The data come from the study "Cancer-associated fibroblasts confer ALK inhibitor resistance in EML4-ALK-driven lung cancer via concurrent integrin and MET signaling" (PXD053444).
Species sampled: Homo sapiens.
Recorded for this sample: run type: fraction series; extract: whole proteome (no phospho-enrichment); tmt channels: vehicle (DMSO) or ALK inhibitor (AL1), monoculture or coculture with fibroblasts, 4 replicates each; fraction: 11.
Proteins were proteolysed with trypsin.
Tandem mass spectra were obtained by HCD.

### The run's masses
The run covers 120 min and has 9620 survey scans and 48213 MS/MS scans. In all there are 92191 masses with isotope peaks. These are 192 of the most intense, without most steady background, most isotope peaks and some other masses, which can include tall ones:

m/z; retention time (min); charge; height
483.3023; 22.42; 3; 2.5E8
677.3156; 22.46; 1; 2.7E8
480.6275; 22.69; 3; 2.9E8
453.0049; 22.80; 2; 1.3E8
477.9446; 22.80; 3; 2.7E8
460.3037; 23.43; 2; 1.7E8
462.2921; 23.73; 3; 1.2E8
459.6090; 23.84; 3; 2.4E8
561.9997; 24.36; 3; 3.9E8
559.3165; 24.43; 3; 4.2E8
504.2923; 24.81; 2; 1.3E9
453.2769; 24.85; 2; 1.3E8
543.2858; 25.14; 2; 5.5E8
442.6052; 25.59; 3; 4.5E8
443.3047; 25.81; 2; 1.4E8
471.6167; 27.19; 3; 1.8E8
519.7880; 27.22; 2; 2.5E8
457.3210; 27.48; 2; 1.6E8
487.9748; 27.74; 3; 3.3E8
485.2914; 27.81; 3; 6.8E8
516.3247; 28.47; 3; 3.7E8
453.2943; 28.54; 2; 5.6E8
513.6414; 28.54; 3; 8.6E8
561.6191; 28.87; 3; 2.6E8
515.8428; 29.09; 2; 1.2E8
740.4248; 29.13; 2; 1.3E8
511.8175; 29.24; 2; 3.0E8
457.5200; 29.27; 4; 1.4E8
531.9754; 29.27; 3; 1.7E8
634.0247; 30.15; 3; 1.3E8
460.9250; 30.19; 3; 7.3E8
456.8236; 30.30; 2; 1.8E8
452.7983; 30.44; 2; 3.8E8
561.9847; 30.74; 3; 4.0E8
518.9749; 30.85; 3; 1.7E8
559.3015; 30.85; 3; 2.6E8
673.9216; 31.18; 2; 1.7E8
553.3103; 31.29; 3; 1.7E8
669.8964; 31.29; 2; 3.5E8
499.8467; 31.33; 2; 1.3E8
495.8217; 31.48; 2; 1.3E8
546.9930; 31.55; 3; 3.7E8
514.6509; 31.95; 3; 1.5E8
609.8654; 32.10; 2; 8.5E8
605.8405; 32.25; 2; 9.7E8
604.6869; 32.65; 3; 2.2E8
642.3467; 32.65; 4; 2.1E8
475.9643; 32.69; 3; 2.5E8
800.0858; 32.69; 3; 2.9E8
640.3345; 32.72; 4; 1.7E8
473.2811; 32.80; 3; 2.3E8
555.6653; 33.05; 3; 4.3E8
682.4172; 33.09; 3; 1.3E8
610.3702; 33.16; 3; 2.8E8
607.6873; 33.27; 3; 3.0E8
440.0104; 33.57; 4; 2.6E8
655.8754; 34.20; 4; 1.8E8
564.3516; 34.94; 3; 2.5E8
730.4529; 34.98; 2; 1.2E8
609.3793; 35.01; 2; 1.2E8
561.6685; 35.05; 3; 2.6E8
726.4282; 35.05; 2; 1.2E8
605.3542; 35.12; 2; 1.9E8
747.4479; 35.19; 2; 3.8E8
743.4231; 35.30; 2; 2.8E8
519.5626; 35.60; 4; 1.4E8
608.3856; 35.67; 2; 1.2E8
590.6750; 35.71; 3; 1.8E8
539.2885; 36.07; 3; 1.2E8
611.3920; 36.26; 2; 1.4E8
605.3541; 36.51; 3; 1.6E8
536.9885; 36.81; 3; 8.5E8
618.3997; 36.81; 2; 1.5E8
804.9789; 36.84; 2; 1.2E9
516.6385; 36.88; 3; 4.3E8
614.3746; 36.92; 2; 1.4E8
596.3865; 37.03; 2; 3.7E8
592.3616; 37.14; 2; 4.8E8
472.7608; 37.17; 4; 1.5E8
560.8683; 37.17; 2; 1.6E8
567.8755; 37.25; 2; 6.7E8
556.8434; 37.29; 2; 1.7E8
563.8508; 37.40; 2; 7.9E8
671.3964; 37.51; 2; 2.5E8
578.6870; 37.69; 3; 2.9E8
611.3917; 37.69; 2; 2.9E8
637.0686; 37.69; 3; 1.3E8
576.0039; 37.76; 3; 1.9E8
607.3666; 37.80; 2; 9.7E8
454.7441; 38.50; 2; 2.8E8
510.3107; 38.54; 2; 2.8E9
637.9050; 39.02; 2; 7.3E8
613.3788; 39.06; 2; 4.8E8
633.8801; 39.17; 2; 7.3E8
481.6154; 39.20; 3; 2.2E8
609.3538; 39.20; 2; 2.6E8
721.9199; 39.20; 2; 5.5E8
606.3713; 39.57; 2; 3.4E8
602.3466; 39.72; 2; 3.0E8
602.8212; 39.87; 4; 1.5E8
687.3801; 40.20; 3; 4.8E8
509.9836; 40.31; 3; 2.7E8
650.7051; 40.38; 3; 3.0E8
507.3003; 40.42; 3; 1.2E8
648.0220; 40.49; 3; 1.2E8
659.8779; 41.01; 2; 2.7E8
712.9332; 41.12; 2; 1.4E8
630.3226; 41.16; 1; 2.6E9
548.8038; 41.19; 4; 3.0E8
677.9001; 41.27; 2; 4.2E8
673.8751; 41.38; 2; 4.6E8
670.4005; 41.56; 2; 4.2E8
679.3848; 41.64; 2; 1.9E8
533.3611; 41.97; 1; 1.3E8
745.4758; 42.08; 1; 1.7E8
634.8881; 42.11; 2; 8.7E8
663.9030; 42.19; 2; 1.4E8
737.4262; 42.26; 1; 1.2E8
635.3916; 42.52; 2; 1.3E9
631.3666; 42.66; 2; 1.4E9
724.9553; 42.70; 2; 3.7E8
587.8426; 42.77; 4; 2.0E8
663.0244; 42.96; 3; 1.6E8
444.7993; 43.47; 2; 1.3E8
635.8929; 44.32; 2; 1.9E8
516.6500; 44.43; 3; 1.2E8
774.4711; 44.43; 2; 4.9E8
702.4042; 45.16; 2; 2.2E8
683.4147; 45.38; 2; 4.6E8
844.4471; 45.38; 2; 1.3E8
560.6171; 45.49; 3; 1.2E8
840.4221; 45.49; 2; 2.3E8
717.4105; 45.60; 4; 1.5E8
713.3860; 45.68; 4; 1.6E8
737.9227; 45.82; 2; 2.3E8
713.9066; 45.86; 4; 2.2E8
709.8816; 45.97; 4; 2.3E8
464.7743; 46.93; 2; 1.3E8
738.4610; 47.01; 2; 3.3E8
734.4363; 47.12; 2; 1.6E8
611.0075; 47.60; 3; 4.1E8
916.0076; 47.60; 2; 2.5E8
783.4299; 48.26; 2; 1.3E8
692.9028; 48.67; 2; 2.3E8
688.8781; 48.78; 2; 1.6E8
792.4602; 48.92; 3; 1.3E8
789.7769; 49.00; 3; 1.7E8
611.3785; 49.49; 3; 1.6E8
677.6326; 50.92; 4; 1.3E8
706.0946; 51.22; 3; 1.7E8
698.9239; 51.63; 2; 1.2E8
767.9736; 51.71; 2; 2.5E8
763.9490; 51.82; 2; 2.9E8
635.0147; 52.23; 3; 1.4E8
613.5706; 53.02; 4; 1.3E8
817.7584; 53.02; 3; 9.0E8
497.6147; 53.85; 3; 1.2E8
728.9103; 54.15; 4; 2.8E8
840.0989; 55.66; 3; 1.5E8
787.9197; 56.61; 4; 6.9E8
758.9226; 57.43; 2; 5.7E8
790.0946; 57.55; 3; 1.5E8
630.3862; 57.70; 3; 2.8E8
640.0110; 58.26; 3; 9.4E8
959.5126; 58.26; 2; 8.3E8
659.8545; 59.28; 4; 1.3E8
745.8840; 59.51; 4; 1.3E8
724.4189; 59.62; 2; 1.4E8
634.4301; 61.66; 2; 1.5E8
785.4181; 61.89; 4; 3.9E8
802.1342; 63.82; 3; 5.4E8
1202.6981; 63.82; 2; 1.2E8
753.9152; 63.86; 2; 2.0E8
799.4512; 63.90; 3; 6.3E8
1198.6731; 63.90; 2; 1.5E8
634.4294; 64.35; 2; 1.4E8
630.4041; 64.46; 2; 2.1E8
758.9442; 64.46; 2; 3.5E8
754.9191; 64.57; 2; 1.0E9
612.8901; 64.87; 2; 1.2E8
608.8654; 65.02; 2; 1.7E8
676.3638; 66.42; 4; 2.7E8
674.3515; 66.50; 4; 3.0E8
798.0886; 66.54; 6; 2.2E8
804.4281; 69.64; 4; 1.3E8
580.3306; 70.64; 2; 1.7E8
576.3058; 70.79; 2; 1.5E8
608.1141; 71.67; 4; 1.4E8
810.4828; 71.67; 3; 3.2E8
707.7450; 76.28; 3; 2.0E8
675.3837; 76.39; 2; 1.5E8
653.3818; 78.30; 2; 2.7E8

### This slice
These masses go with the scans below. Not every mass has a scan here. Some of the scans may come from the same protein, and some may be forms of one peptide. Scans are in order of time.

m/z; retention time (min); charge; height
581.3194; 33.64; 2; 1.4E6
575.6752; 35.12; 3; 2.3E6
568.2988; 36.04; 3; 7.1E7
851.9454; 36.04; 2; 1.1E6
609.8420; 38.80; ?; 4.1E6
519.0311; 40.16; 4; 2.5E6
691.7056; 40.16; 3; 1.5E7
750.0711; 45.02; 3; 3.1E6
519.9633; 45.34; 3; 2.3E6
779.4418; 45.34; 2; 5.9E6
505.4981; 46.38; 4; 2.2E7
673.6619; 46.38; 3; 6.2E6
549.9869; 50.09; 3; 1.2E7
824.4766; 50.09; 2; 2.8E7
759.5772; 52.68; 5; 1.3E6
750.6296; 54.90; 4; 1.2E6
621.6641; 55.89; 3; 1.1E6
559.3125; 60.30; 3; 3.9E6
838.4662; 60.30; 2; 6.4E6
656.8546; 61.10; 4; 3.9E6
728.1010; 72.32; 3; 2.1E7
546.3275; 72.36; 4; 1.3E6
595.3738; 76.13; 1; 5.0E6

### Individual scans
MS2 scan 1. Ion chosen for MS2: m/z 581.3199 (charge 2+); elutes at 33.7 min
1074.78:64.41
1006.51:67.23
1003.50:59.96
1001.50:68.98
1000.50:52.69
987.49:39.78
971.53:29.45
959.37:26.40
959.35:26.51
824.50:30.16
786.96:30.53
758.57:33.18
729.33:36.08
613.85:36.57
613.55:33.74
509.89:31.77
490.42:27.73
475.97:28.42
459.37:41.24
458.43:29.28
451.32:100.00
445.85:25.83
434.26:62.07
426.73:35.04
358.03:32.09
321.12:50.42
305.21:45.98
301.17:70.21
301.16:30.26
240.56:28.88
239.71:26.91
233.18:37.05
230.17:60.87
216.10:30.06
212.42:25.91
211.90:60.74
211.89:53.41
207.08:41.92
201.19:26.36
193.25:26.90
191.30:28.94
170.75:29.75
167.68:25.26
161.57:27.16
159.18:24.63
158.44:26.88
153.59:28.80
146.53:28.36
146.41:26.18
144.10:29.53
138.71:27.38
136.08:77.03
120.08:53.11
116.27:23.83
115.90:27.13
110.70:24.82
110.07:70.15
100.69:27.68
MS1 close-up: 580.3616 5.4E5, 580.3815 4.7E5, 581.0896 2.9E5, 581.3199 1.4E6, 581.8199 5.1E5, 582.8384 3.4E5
Annotated peaks: none made
Plausible peptides: none found

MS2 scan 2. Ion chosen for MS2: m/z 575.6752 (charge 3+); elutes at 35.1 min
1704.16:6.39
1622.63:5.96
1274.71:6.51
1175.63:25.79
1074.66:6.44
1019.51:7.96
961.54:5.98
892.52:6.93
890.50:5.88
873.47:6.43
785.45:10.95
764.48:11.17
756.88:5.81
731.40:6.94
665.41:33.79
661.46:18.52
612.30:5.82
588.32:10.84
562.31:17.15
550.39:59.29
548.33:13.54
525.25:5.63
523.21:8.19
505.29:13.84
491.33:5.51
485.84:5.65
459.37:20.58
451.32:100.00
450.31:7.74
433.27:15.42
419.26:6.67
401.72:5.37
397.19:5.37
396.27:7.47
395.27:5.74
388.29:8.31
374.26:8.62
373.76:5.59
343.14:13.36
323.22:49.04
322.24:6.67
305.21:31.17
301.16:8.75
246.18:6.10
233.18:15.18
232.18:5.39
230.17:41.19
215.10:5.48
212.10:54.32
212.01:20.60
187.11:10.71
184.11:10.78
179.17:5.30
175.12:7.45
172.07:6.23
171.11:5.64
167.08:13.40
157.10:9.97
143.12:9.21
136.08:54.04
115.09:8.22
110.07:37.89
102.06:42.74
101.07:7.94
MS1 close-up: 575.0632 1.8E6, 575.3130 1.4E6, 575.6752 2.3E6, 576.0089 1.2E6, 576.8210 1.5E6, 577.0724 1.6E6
Annotated peaks: imm. E = 102.06, intact tag = 305.21, b5-NH3²⁺ = 401.72, y1 = 451.32, y2 = 550.39, b9²⁺ = 588.32, y3 = 665.41, b4-NH3 = 731.40, y4 = 764.48, b6-NH3 = 873.47, b6 = 890.50, b7 = 961.54, b9 = 1175.63, b10 = 1274.71
Plausible peptides:
#1 [+304.2071]-SREAAAAVDVK[+304.2071] - fairly confident
Source protein: Disco-interacting protein 2 homolog B (DIP2B, Q9P265)

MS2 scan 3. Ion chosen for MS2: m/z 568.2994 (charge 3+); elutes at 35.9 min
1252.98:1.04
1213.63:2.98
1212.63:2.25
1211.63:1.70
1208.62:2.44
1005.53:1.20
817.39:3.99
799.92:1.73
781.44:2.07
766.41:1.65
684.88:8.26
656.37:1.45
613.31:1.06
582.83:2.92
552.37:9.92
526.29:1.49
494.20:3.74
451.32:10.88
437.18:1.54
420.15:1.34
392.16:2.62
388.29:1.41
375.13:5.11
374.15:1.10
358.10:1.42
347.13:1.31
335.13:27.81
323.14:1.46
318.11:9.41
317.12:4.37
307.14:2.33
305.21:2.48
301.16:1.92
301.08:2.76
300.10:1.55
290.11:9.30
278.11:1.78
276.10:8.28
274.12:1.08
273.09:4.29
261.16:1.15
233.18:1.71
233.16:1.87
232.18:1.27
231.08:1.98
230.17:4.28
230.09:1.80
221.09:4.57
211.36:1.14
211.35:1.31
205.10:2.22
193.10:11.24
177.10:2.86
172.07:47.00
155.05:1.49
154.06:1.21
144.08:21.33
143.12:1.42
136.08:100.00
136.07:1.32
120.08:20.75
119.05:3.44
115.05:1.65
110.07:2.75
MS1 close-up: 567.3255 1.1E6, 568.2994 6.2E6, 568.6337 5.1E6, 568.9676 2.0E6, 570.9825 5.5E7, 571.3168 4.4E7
Annotated peaks: imm. F = 120.08, imm. Y = 136.08, a2 = 144.08, b2-H2O = 154.06, b2-NH3 = 155.05, b2 = 172.07, int GF-CO = 177.10, int GY-CO = 193.10, int GF = 205.10, int GY = 221.09, int FI-CO = 233.16, int FI = 261.16, int GYG = 278.11, intact tag = 305.21, a3 = 307.14, b3-H2O = 317.12, b3-NH3 = 318.11, b3 = 335.13, b4-H2O = 374.15, b4-NH3 = 375.13, b4 = 392.16, y1 = 451.32, y6²⁺ = 526.29, y2 = 552.37, y7²⁺ = 582.83, y8²⁺ = 656.37, y9²⁺ = 684.88, y10²⁺ = 766.41, y4 = 781.44
Plausible peptides:
#1 NGYGFINRNDTK[+304.2071] - confident
Source protein: Y-box-binding protein 1 (YBX1, P67809) (or a close relative)

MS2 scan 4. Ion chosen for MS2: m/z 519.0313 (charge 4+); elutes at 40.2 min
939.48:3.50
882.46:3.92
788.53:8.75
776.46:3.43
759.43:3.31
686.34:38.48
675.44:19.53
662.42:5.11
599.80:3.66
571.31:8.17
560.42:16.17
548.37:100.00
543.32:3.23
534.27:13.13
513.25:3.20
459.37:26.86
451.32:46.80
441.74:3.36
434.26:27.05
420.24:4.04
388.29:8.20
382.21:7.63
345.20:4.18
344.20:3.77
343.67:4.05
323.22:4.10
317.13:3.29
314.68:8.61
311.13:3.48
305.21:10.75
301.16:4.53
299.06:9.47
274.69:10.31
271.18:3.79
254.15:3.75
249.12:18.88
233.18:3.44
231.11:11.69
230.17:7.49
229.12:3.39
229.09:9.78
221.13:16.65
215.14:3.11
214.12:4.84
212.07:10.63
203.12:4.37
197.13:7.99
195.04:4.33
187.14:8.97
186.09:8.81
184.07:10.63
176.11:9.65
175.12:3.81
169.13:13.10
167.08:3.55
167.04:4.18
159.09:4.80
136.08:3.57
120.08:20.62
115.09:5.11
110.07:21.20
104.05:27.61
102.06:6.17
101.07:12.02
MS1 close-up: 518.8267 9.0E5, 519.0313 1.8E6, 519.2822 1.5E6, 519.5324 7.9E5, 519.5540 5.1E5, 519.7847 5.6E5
Annotated peaks: imm. Q = 101.07, imm. E = 102.06, imm. M = 104.05, imm. H = 110.07, int PV-CO = 169.13, int GQ = 186.09, int PV = 197.13, int VN = 214.12, int NN = 229.09, int PVG = 254.15, y2²⁺ = 274.69, intact tag = 305.21, int GQM = 317.13, b3²⁺ = 343.67, int PVGQ = 382.21, b1 = 434.26, b5²⁺ = 441.74, y1 = 451.32, int PVGQM = 513.25, b7²⁺ = 534.27, a2 = 543.32, y2 = 548.37, b2 = 571.31, b8²⁺ = 599.80, y3 = 662.42, b3 = 686.34, y4-NH3 = 759.43, y4 = 776.46, b5 = 882.46, b6 = 939.48
Plausible peptides:
#1 [+304.2071]-EHDPVGQMVNNPK[+304.2071] - confident
Source protein: Exportin-2 (CSE1L, P55060)

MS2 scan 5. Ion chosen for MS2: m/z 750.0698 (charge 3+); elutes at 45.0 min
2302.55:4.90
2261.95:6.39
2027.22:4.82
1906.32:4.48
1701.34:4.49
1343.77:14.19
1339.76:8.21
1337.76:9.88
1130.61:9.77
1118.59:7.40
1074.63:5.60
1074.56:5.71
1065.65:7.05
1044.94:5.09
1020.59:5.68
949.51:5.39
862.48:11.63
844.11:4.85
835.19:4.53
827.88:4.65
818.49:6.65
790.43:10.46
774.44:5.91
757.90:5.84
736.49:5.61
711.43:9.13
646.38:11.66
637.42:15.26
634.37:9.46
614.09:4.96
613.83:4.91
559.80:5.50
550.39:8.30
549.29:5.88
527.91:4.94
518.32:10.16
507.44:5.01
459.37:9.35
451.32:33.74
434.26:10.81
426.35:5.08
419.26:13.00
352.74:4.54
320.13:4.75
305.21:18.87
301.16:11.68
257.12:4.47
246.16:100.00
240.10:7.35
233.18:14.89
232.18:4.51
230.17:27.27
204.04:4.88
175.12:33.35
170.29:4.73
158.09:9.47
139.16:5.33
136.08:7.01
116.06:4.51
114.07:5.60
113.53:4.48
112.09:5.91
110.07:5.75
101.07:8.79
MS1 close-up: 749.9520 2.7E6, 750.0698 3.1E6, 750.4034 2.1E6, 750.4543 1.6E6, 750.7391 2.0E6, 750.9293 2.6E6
Annotated peaks: imm. Q = 101.07, imm. R-NH3 = 112.09, y1-NH3 = 158.09, y1 = 175.12, y2 = 246.16, intact tag = 305.21, b1 = 419.26, b2 = 518.32, y10²⁺ = 559.80, b3 = 646.38, b4 = 774.44, y10 = 1118.59, b7 = 1130.61
Plausible peptides:
#1 [+304.2071]-NVQQQLDATSRNITEAR - fairly confident
Source protein: TIMELESS-interacting protein (TIPIN, Q9BVW5)

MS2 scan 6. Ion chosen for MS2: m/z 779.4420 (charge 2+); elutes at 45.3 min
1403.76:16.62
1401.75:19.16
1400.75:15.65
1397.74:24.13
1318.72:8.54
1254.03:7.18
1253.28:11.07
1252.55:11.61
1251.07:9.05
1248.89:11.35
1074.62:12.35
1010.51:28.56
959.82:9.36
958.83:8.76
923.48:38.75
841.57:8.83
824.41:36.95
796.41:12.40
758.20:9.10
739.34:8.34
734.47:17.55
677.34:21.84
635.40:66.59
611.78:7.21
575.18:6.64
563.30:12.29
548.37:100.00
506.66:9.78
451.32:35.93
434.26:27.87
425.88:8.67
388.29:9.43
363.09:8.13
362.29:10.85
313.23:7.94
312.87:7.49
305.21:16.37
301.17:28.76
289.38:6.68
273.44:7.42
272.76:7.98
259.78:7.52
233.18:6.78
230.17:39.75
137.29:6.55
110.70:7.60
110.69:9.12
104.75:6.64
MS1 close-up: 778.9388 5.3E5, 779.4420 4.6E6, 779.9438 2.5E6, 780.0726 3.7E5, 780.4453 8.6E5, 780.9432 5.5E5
Annotated peaks: intact tag = 305.21, b1 = 434.26, y1 = 451.32, y2 = 548.37, b2 = 563.30, y3 = 635.40, b3 = 677.34, y4 = 734.47, a4 = 796.41, b4 = 824.41, b5 = 923.48, b6 = 1010.51
Plausible peptides:
#1 [+304.2071]-EENFVSPK[+304.2071] - confident
Source protein: Insulin-like growth factor 2 mRNA-binding protein 3 (IGF2BP3, O00425)

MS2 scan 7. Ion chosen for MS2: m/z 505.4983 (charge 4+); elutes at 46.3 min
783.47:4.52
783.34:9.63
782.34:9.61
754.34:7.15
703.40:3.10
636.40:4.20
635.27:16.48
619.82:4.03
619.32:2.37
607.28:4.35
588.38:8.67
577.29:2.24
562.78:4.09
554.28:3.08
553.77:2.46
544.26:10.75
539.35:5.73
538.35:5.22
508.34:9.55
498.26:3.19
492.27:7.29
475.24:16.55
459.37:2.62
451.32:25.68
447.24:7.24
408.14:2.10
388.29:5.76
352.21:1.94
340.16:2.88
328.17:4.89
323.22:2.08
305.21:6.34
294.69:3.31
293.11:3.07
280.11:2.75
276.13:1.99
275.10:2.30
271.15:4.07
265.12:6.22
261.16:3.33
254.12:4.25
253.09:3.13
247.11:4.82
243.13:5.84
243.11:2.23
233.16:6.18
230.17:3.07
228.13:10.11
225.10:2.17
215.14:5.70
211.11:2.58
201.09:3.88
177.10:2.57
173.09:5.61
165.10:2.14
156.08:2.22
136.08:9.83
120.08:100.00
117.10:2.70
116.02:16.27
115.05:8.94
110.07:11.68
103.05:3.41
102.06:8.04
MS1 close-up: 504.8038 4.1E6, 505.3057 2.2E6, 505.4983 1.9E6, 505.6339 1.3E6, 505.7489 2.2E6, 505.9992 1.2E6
Annotated peaks: imm. E = 102.06, imm. H = 110.07, imm. F = 120.08, imm. Y = 136.08, b3-NH3²⁺ = 156.08, int LE-CO = 215.14, int DH-CO = 225.10, int FL-CO = 233.16, int LE = 243.13, int DH = 253.09, b2-NH3 = 254.12, int FL = 261.16, int EY-CO = 265.12, b2 = 271.15, int EY-H2O = 275.10, int EY = 293.11, y2²⁺ = 294.69, intact tag = 305.21, b3 = 328.17, y3²⁺ = 352.21, int YED = 408.14, a4 = 447.24, y1 = 451.32, b4 = 475.24, y5²⁺ = 498.26, y6-H2O²⁺ = 553.77, y6-H2O²⁺ M+1 = 554.28, y6²⁺ = 562.78, y2 = 588.38, a5 = 607.28, y7²⁺ = 619.32, b5 = 635.27, y3 = 703.40, a6 = 754.34, b6 = 782.34, b6 M+1 = 783.34
Plausible peptides:
#1 NRGFC[+57.0215]FLEYEDHK[+304.2071] - confident
Source protein: Heterogeneous nuclear ribonucleoprotein Q (SYNCRIP, O60506) (or a close relative)

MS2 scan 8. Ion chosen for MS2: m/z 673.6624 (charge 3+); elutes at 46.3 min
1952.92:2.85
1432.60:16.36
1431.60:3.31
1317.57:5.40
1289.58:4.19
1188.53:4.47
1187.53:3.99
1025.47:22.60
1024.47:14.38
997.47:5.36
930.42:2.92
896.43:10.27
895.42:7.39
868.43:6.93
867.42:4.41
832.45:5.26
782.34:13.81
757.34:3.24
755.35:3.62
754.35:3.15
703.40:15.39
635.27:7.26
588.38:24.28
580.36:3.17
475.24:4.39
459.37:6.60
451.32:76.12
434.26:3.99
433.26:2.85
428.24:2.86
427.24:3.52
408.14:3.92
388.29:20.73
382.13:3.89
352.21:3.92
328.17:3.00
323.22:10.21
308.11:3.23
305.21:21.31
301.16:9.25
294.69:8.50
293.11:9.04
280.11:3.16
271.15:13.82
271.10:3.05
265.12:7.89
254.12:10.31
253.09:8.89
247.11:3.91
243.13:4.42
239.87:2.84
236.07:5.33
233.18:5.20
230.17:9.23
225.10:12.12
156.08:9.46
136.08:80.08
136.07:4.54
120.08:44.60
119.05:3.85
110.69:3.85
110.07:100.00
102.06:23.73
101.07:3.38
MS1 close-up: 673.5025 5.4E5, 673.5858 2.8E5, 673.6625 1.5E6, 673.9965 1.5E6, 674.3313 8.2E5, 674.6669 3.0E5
The same neutral mass as scan 7, in a different charge state and at about the same time. Shared peaks include scan 7's b4, b5, b6, y1, y2, y2²⁺, y3 and y3²⁺.
Annotated peaks: imm. E = 102.06, imm. H = 110.07, imm. F = 120.08, imm. Y = 136.08, b3-NH3²⁺ = 156.08, int DH-CO = 225.10, int LE = 243.13, int DH = 253.09, b2-NH3 = 254.12, int EY-CO = 265.12, b2 = 271.15, int FC[+57.0215]-CO = 280.11, int EY = 293.11, y2²⁺ = 294.69, intact tag = 305.21, int FC[+57.0215] = 308.11, b3 = 328.17, y3²⁺ = 352.21, int EDH = 382.13, int YED = 408.14, y1 = 451.32, b4 = 475.24, y2 = 588.38, b5 = 635.27, y3 = 703.40, a6 = 754.35, b6 = 782.34, y4 = 832.45, a7 = 867.42, b7 = 895.42, b8 = 1024.47, b9 = 1187.53, b9 M+1 = 1188.53, b11 = 1431.60
Plausible peptides:
#1 NRGFC[+57.0215]FLEYEDHK[+304.2071] - confident
Source protein: Heterogeneous nuclear ribonucleoprotein Q (SYNCRIP, O60506) (or a close relative)

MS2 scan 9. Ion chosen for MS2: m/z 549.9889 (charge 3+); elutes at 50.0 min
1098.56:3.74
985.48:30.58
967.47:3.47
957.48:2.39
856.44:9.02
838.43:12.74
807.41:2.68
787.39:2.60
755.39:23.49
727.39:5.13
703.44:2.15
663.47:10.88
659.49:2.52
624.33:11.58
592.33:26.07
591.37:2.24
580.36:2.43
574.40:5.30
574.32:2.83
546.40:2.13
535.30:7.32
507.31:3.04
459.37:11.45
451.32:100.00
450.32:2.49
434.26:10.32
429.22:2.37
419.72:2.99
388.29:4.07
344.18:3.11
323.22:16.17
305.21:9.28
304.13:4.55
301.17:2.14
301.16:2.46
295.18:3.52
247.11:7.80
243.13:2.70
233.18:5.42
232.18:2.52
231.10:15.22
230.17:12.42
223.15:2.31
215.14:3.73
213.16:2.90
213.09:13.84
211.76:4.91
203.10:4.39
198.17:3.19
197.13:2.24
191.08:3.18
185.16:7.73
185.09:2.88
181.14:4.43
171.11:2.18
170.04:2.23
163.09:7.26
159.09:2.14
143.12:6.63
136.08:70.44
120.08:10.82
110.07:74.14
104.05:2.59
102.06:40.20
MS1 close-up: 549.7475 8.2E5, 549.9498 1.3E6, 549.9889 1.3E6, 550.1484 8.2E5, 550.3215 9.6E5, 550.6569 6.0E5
Annotated peaks: imm. E = 102.06, imm. Y = 136.08, int LV-CO = 185.16, int TE-CO = 203.10, int TE-H2O = 213.09, int LV = 213.16, int EL-CO = 215.14, int TE = 231.10, int EL = 243.13, intact tag = 305.21, int TEL = 344.18, b1 = 434.26, y1 = 451.32, a2 = 507.31, b2 = 535.30, b3-H2O = 574.32, b3 = 592.33, y3 = 663.47, a4 = 727.39, b4 = 755.39, b5-H2O = 838.43, b5 = 856.44, a6 = 957.48, b6-H2O = 967.47, b6 = 985.48, b7 = 1098.56
Plausible peptides:
#1 [+304.2071]-ETGYTELVK[+304.2071] - confident
Source protein: Aspartyl/asparaginyl beta-hydroxylase (ASPH, Q12797)

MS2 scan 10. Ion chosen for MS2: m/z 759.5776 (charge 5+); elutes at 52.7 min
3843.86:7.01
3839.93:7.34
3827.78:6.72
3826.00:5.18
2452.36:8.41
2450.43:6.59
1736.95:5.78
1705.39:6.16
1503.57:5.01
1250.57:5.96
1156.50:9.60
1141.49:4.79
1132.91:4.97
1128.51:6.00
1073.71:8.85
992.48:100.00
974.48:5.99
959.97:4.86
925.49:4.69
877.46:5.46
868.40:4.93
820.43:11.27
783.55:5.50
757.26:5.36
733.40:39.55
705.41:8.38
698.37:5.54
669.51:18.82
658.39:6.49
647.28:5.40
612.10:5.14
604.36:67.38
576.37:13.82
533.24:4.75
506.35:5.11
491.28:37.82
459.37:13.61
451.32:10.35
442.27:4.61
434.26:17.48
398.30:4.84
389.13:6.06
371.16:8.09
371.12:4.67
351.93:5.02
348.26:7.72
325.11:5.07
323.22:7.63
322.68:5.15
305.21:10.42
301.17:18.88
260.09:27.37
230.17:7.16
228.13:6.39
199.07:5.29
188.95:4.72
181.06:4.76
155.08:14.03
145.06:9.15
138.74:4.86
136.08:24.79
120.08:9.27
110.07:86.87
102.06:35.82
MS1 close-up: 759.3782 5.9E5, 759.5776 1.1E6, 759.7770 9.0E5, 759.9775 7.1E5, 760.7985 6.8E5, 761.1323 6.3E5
Annotated peaks: imm. E = 102.06, imm. H = 110.07, imm. F = 120.08, imm. Y = 136.08, int SG = 145.06, int PG = 155.08, int SGD = 260.09, intact tag = 305.21, int DPGT = 371.16, int ESGD = 389.13, b1 = 434.26, y1 = 451.32, b2 = 491.28, a3 = 576.37, b3 = 604.36, y10²⁺ = 698.37, a4 = 705.41, b4 = 733.40, b5 = 820.43, b6 = 877.46, b7-H2O = 974.48, b7 = 992.48
Plausible peptides:
#1 [+304.2071]-EGIESGDPGTDDGRFYFHLGDAM[+15.9949]QRVGNK[+304.2071] selected as M+1 - leaning
#2 [+304.2071]-EGIESGDP[+15.9949]GTDDGRFYFHLGDAMQRVGNK[+304.2071] selected as M+1 - doubtful
The peaks do not settle the modification site.
Source protein: Aspartyl/asparaginyl beta-hydroxylase (ASPH, Q12797)

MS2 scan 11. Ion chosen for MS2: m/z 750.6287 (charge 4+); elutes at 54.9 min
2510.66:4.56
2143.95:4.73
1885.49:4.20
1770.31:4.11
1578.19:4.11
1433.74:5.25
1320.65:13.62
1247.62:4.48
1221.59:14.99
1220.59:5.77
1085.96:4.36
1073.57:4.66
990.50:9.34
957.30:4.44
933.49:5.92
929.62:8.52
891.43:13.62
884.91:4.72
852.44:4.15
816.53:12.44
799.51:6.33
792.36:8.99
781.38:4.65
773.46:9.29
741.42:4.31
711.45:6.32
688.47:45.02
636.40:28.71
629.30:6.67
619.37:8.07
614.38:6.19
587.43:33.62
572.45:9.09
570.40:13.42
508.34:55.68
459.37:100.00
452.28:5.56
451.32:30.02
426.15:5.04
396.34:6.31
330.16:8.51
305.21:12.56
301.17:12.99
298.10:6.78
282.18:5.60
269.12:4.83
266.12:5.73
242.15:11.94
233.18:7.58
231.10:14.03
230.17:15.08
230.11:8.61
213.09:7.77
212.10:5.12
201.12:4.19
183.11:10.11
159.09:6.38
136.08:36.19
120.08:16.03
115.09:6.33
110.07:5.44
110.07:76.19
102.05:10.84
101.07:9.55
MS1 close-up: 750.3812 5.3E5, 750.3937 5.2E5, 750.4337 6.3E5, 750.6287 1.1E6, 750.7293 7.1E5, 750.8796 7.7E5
Annotated peaks: imm. Q = 101.07, imm. E = 102.05, imm. H = 110.07, imm. F = 120.08, imm. W = 159.09, intact tag = 305.21, int C[+57.0215]HQ = 426.15, y1 = 451.32, b1 = 452.28, y2 = 508.34, y3-NH3 = 619.37, y3 = 636.40, y4 = 773.46, b5 = 852.44, b13²⁺ = 884.91, y5 = 933.49
Plausible peptides:
#1 [+304.2071]-FAAEEARESDWDGIIAC[+57.0215]HQGK[+304.2071] selected as M+1 - fairly confident
Source protein: WD repeat-containing protein 36 (WDR36, Q8NI36)

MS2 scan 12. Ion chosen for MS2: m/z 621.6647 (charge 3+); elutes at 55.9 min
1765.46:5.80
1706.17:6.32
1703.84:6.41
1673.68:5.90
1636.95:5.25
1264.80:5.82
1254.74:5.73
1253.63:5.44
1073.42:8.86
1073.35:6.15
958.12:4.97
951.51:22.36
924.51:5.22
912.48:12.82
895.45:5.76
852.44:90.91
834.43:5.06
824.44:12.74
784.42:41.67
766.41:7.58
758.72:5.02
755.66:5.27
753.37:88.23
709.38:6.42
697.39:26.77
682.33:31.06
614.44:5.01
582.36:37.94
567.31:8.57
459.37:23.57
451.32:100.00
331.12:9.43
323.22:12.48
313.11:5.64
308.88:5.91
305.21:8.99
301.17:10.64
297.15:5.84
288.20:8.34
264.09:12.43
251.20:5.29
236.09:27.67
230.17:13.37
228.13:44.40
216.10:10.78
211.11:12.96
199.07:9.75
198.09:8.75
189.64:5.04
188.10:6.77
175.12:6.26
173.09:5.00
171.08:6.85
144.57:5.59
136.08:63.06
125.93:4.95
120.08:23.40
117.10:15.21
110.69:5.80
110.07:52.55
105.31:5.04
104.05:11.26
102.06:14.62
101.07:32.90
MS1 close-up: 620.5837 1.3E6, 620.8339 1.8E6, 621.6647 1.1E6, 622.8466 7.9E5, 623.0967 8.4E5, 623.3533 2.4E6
Annotated peaks: imm. Q = 101.07, imm. M = 104.05, imm. F = 120.08, int QS-CO = 188.10, int QS-H2O = 198.09, int QS = 216.10, int VQ = 228.13, intact tag = 305.21, int QSD-H2O = 313.11, int QSD = 331.12, y1 = 451.32, b2 = 567.31, y2 = 582.36, b3 = 682.33, y3 = 697.39, b4 = 753.37, y4-H2O = 766.41, y4 = 784.42, a5 = 824.44, b5-H2O = 834.43, b5 = 852.44, y5-NH3 = 895.45, y5 = 912.48, b6 = 951.51
Plausible peptides:
#1 [+304.2071]-FDDAVVQSDMK[+304.2071] - confident
Source protein: Heat shock cognate 71 kDa protein (HSPA8, P11142)

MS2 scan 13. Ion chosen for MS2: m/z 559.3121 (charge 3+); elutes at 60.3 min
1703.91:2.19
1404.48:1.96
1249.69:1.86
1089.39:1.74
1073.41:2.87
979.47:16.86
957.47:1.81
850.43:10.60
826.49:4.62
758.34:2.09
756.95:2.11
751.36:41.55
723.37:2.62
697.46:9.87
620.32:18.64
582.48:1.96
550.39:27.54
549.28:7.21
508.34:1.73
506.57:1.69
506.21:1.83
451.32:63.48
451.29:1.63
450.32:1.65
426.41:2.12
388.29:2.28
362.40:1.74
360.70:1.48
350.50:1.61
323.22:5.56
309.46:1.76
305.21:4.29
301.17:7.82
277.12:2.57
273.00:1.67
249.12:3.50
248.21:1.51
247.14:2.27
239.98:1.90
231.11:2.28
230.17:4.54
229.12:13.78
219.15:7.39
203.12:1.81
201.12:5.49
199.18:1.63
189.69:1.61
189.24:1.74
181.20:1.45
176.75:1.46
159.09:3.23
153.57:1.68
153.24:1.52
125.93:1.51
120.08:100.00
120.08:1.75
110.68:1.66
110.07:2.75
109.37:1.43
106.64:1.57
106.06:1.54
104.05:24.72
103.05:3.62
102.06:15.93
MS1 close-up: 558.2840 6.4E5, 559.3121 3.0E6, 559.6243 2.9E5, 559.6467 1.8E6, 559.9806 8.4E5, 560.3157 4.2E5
Annotated peaks: imm. E = 102.06, imm. M = 104.05, imm. F = 120.08, int VE-CO = 201.12, int FV-CO = 219.15, int VE = 229.12, int FV = 247.14, int EF-CO = 249.12, int EF = 277.12, intact tag = 305.21, y1 = 451.32, b2 = 549.28, y2 = 550.39, b3 = 620.32, y3 = 697.46, a4 = 723.37, b4 = 751.36, y4 = 826.49, b5 = 850.43, b6 = 979.47
Plausible peptides:
#1 [+304.2071]-EDAMVEFVK[+304.2071] - confident
Source protein: Golgi resident protein GCP60 (ACBD3, Q9H3P7)

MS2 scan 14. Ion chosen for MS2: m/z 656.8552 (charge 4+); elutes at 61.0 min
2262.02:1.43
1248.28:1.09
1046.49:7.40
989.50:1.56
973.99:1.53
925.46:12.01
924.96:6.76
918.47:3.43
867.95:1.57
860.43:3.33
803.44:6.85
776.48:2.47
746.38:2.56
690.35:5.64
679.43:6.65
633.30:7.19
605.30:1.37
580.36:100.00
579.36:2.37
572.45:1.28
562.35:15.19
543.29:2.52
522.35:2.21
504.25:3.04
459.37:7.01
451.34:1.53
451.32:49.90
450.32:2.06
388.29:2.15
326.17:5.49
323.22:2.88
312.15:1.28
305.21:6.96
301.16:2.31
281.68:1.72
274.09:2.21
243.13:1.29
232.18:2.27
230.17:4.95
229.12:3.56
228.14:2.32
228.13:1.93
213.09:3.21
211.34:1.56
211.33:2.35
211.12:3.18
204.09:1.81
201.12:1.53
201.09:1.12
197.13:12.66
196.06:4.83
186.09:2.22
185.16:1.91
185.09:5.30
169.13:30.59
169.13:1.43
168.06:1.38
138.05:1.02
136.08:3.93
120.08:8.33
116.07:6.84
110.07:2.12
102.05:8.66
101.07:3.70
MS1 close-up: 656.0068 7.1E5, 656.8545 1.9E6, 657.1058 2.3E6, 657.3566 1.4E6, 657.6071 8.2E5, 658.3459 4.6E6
Annotated peaks: imm. E = 102.05, imm. F = 120.08, int PV-CO = 169.13, int DP-CO = 185.09, int NA = 186.09, int PV = 197.13, int DL-CO = 201.12, b2-NH3 = 211.12, int DP = 213.09, int LN = 228.13, b2 = 228.14, int DL = 229.12, int EL = 243.13, y2-H2O²⁺ = 281.68, intact tag = 305.21, int DPV = 312.15, int LDP = 326.17, y1 = 451.32, b4 = 504.25, y2-H2O = 562.35, y2 = 580.36, a5 = 605.30, b5 = 633.30, y3 = 679.43, b6 = 746.38, y4 = 776.48, b7 = 860.43, b16²⁺ = 924.96, b16²⁺ M+1 = 925.46, b9 = 1046.49
Plausible peptides:
#1 ARFEELNADLFRGTLDPVEK[+304.2071] - confident
Source protein: Heat shock cognate 71 kDa protein (HSPA8, P11142)

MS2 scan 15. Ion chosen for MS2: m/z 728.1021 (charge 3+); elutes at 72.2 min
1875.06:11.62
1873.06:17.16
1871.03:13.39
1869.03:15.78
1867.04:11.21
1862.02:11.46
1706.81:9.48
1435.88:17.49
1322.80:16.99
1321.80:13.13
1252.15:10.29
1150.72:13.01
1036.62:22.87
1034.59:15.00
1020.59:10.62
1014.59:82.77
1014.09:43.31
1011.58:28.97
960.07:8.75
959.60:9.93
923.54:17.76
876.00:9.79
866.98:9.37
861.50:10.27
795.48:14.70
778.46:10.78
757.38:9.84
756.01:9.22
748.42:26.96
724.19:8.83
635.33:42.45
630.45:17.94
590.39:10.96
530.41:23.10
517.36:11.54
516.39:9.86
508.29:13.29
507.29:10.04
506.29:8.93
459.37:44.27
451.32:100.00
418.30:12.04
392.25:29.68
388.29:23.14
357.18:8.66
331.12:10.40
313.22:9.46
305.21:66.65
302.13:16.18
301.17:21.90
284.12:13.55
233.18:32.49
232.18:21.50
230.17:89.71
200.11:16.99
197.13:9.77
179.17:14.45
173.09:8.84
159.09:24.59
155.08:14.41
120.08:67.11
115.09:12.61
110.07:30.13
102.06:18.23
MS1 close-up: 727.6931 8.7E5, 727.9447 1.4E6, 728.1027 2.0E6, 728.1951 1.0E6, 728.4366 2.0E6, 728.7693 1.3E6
Annotated peaks: imm. E = 102.06, intact tag = 305.21, int NEI = 357.18, b1 = 392.25, y1 = 451.32, b2 = 506.29, y2-NH3 = 590.39, b3 = 635.33, b4 = 748.42, y4-NH3 = 778.46, y4 = 795.48, b5 = 861.50, y5 = 923.54, y6 = 1036.62, y9 = 1321.80, y9 M+1 = 1322.80
Plausible peptides:
#1 [+304.2071]-SNEILTAIIQGMRK[+304.2071] - confident
Source protein: Importin subunit beta-1 (KPNB1, Q14974)

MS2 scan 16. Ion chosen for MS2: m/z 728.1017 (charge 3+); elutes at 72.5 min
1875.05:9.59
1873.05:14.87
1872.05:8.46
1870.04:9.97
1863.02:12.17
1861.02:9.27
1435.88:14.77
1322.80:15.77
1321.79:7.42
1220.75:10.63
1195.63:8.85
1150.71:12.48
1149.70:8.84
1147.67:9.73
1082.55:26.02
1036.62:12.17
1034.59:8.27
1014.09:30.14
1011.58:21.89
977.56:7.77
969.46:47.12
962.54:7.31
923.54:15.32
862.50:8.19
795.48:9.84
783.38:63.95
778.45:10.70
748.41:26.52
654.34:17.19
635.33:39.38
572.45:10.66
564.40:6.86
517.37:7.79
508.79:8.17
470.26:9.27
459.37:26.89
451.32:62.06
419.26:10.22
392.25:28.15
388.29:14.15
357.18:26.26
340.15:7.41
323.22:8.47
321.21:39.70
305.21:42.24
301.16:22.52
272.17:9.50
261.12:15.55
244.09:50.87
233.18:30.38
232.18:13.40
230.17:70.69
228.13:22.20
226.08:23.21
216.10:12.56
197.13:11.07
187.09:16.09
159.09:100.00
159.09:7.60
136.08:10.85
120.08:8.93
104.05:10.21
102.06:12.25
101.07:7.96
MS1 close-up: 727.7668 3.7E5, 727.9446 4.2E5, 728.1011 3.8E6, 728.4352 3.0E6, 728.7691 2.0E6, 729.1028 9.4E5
The same precursor as scan 15 and at about the same time. The peaks in common include that scan's b1, b3, b4, y1, y4, y5, y6 and y9.
Annotated peaks: imm. Q = 101.07, imm. E = 102.06, imm. M = 104.05, intact tag = 305.21, b1 = 392.25, y1 = 451.32, b3 = 635.33, b4 = 748.41, y4-NH3 = 778.45, y4 = 795.48, y5 = 923.54, b6 = 962.54, y6 = 1036.62, y7 = 1149.70, y7 M+1 = 1150.71, y8 = 1220.75, y9 = 1321.79
Plausible peptides:
#1 [+304.2071]-SNEILTAIIQGMRK[+304.2071] - confident
Source protein: Importin subunit beta-1 (KPNB1, Q14974)

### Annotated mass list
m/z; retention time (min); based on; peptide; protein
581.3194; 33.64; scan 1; unknown; -
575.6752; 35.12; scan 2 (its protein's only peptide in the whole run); [+304.2071]-SREAAAAVDVK[+304.2071]; DIP2B (rests on one peptide)
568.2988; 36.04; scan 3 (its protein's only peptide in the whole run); NGYGFINRNDTK[+304.2071]; YBX1 (or a close relative) (rests on one peptide)
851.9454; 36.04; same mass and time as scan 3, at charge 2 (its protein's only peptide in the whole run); NGYGFINRNDTK[+304.2071]; YBX1 (or a close relative) (rests on one peptide)
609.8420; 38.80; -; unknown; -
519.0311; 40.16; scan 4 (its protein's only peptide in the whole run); [+304.2071]-EHDPVGQMVNNPK[+304.2071]; CSE1L (rests on one peptide)
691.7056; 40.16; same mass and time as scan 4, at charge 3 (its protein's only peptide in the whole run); [+304.2071]-EHDPVGQMVNNPK[+304.2071]; CSE1L (rests on one peptide)
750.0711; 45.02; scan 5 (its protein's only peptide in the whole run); [+304.2071]-NVQQQLDATSRNITEAR; TIPIN (rests on one peptide)
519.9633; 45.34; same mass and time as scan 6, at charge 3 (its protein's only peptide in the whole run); [+304.2071]-EENFVSPK[+304.2071]; IGF2BP3 (rests on one peptide)
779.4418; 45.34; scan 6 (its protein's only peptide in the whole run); [+304.2071]-EENFVSPK[+304.2071]; IGF2BP3 (rests on one peptide)
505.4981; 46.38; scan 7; NRGFC[+57.0215]FLEYEDHK[+304.2071]; SYNCRIP (or a close relative)
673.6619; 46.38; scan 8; NRGFC[+57.0215]FLEYEDHK[+304.2071]; SYNCRIP (or a close relative)
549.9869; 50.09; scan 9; [+304.2071]-ETGYTELVK[+304.2071]; ASPH
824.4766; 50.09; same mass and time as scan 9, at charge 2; [+304.2071]-ETGYTELVK[+304.2071]; ASPH
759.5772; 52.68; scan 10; [+304.2071]-EGIESGDPGTDDGRFYFHLGDAM[+15.9949]QRVGNK[+304.2071] selected as M+1 (site uncertain); ASPH
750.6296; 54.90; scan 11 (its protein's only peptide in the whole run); [+304.2071]-FAAEEARESDWDGIIAC[+57.0215]HQGK[+304.2071] selected as M+1; WDR36 (rests on one peptide)
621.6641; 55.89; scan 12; [+304.2071]-FDDAVVQSDMK[+304.2071]; HSPA8
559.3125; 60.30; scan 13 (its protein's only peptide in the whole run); [+304.2071]-EDAMVEFVK[+304.2071]; ACBD3 (rests on one peptide)
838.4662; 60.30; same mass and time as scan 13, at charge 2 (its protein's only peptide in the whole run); [+304.2071]-EDAMVEFVK[+304.2071]; ACBD3 (rests on one peptide)
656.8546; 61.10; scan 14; ARFEELNADLFRGTLDPVEK[+304.2071]; HSPA8
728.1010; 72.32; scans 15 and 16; [+304.2071]-SNEILTAIIQGMRK[+304.2071]; KPNB1
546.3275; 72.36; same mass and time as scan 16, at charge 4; [+304.2071]-SNEILTAIIQGMRK[+304.2071]; KPNB1
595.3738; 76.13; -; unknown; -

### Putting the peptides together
- Scans 9 and 10: 2 peptides of Aspartyl/asparaginyl beta-hydroxylase (ASPH, Q12797). These scans cover residues 513-541 and 580-588 of its 758 residues.
- Scans 12 and 14: 2 peptides of Heat shock cognate 71 kDa protein (HSPA8, P11142). These scans cover residues 78-88 and 300-319 of its 646 residues.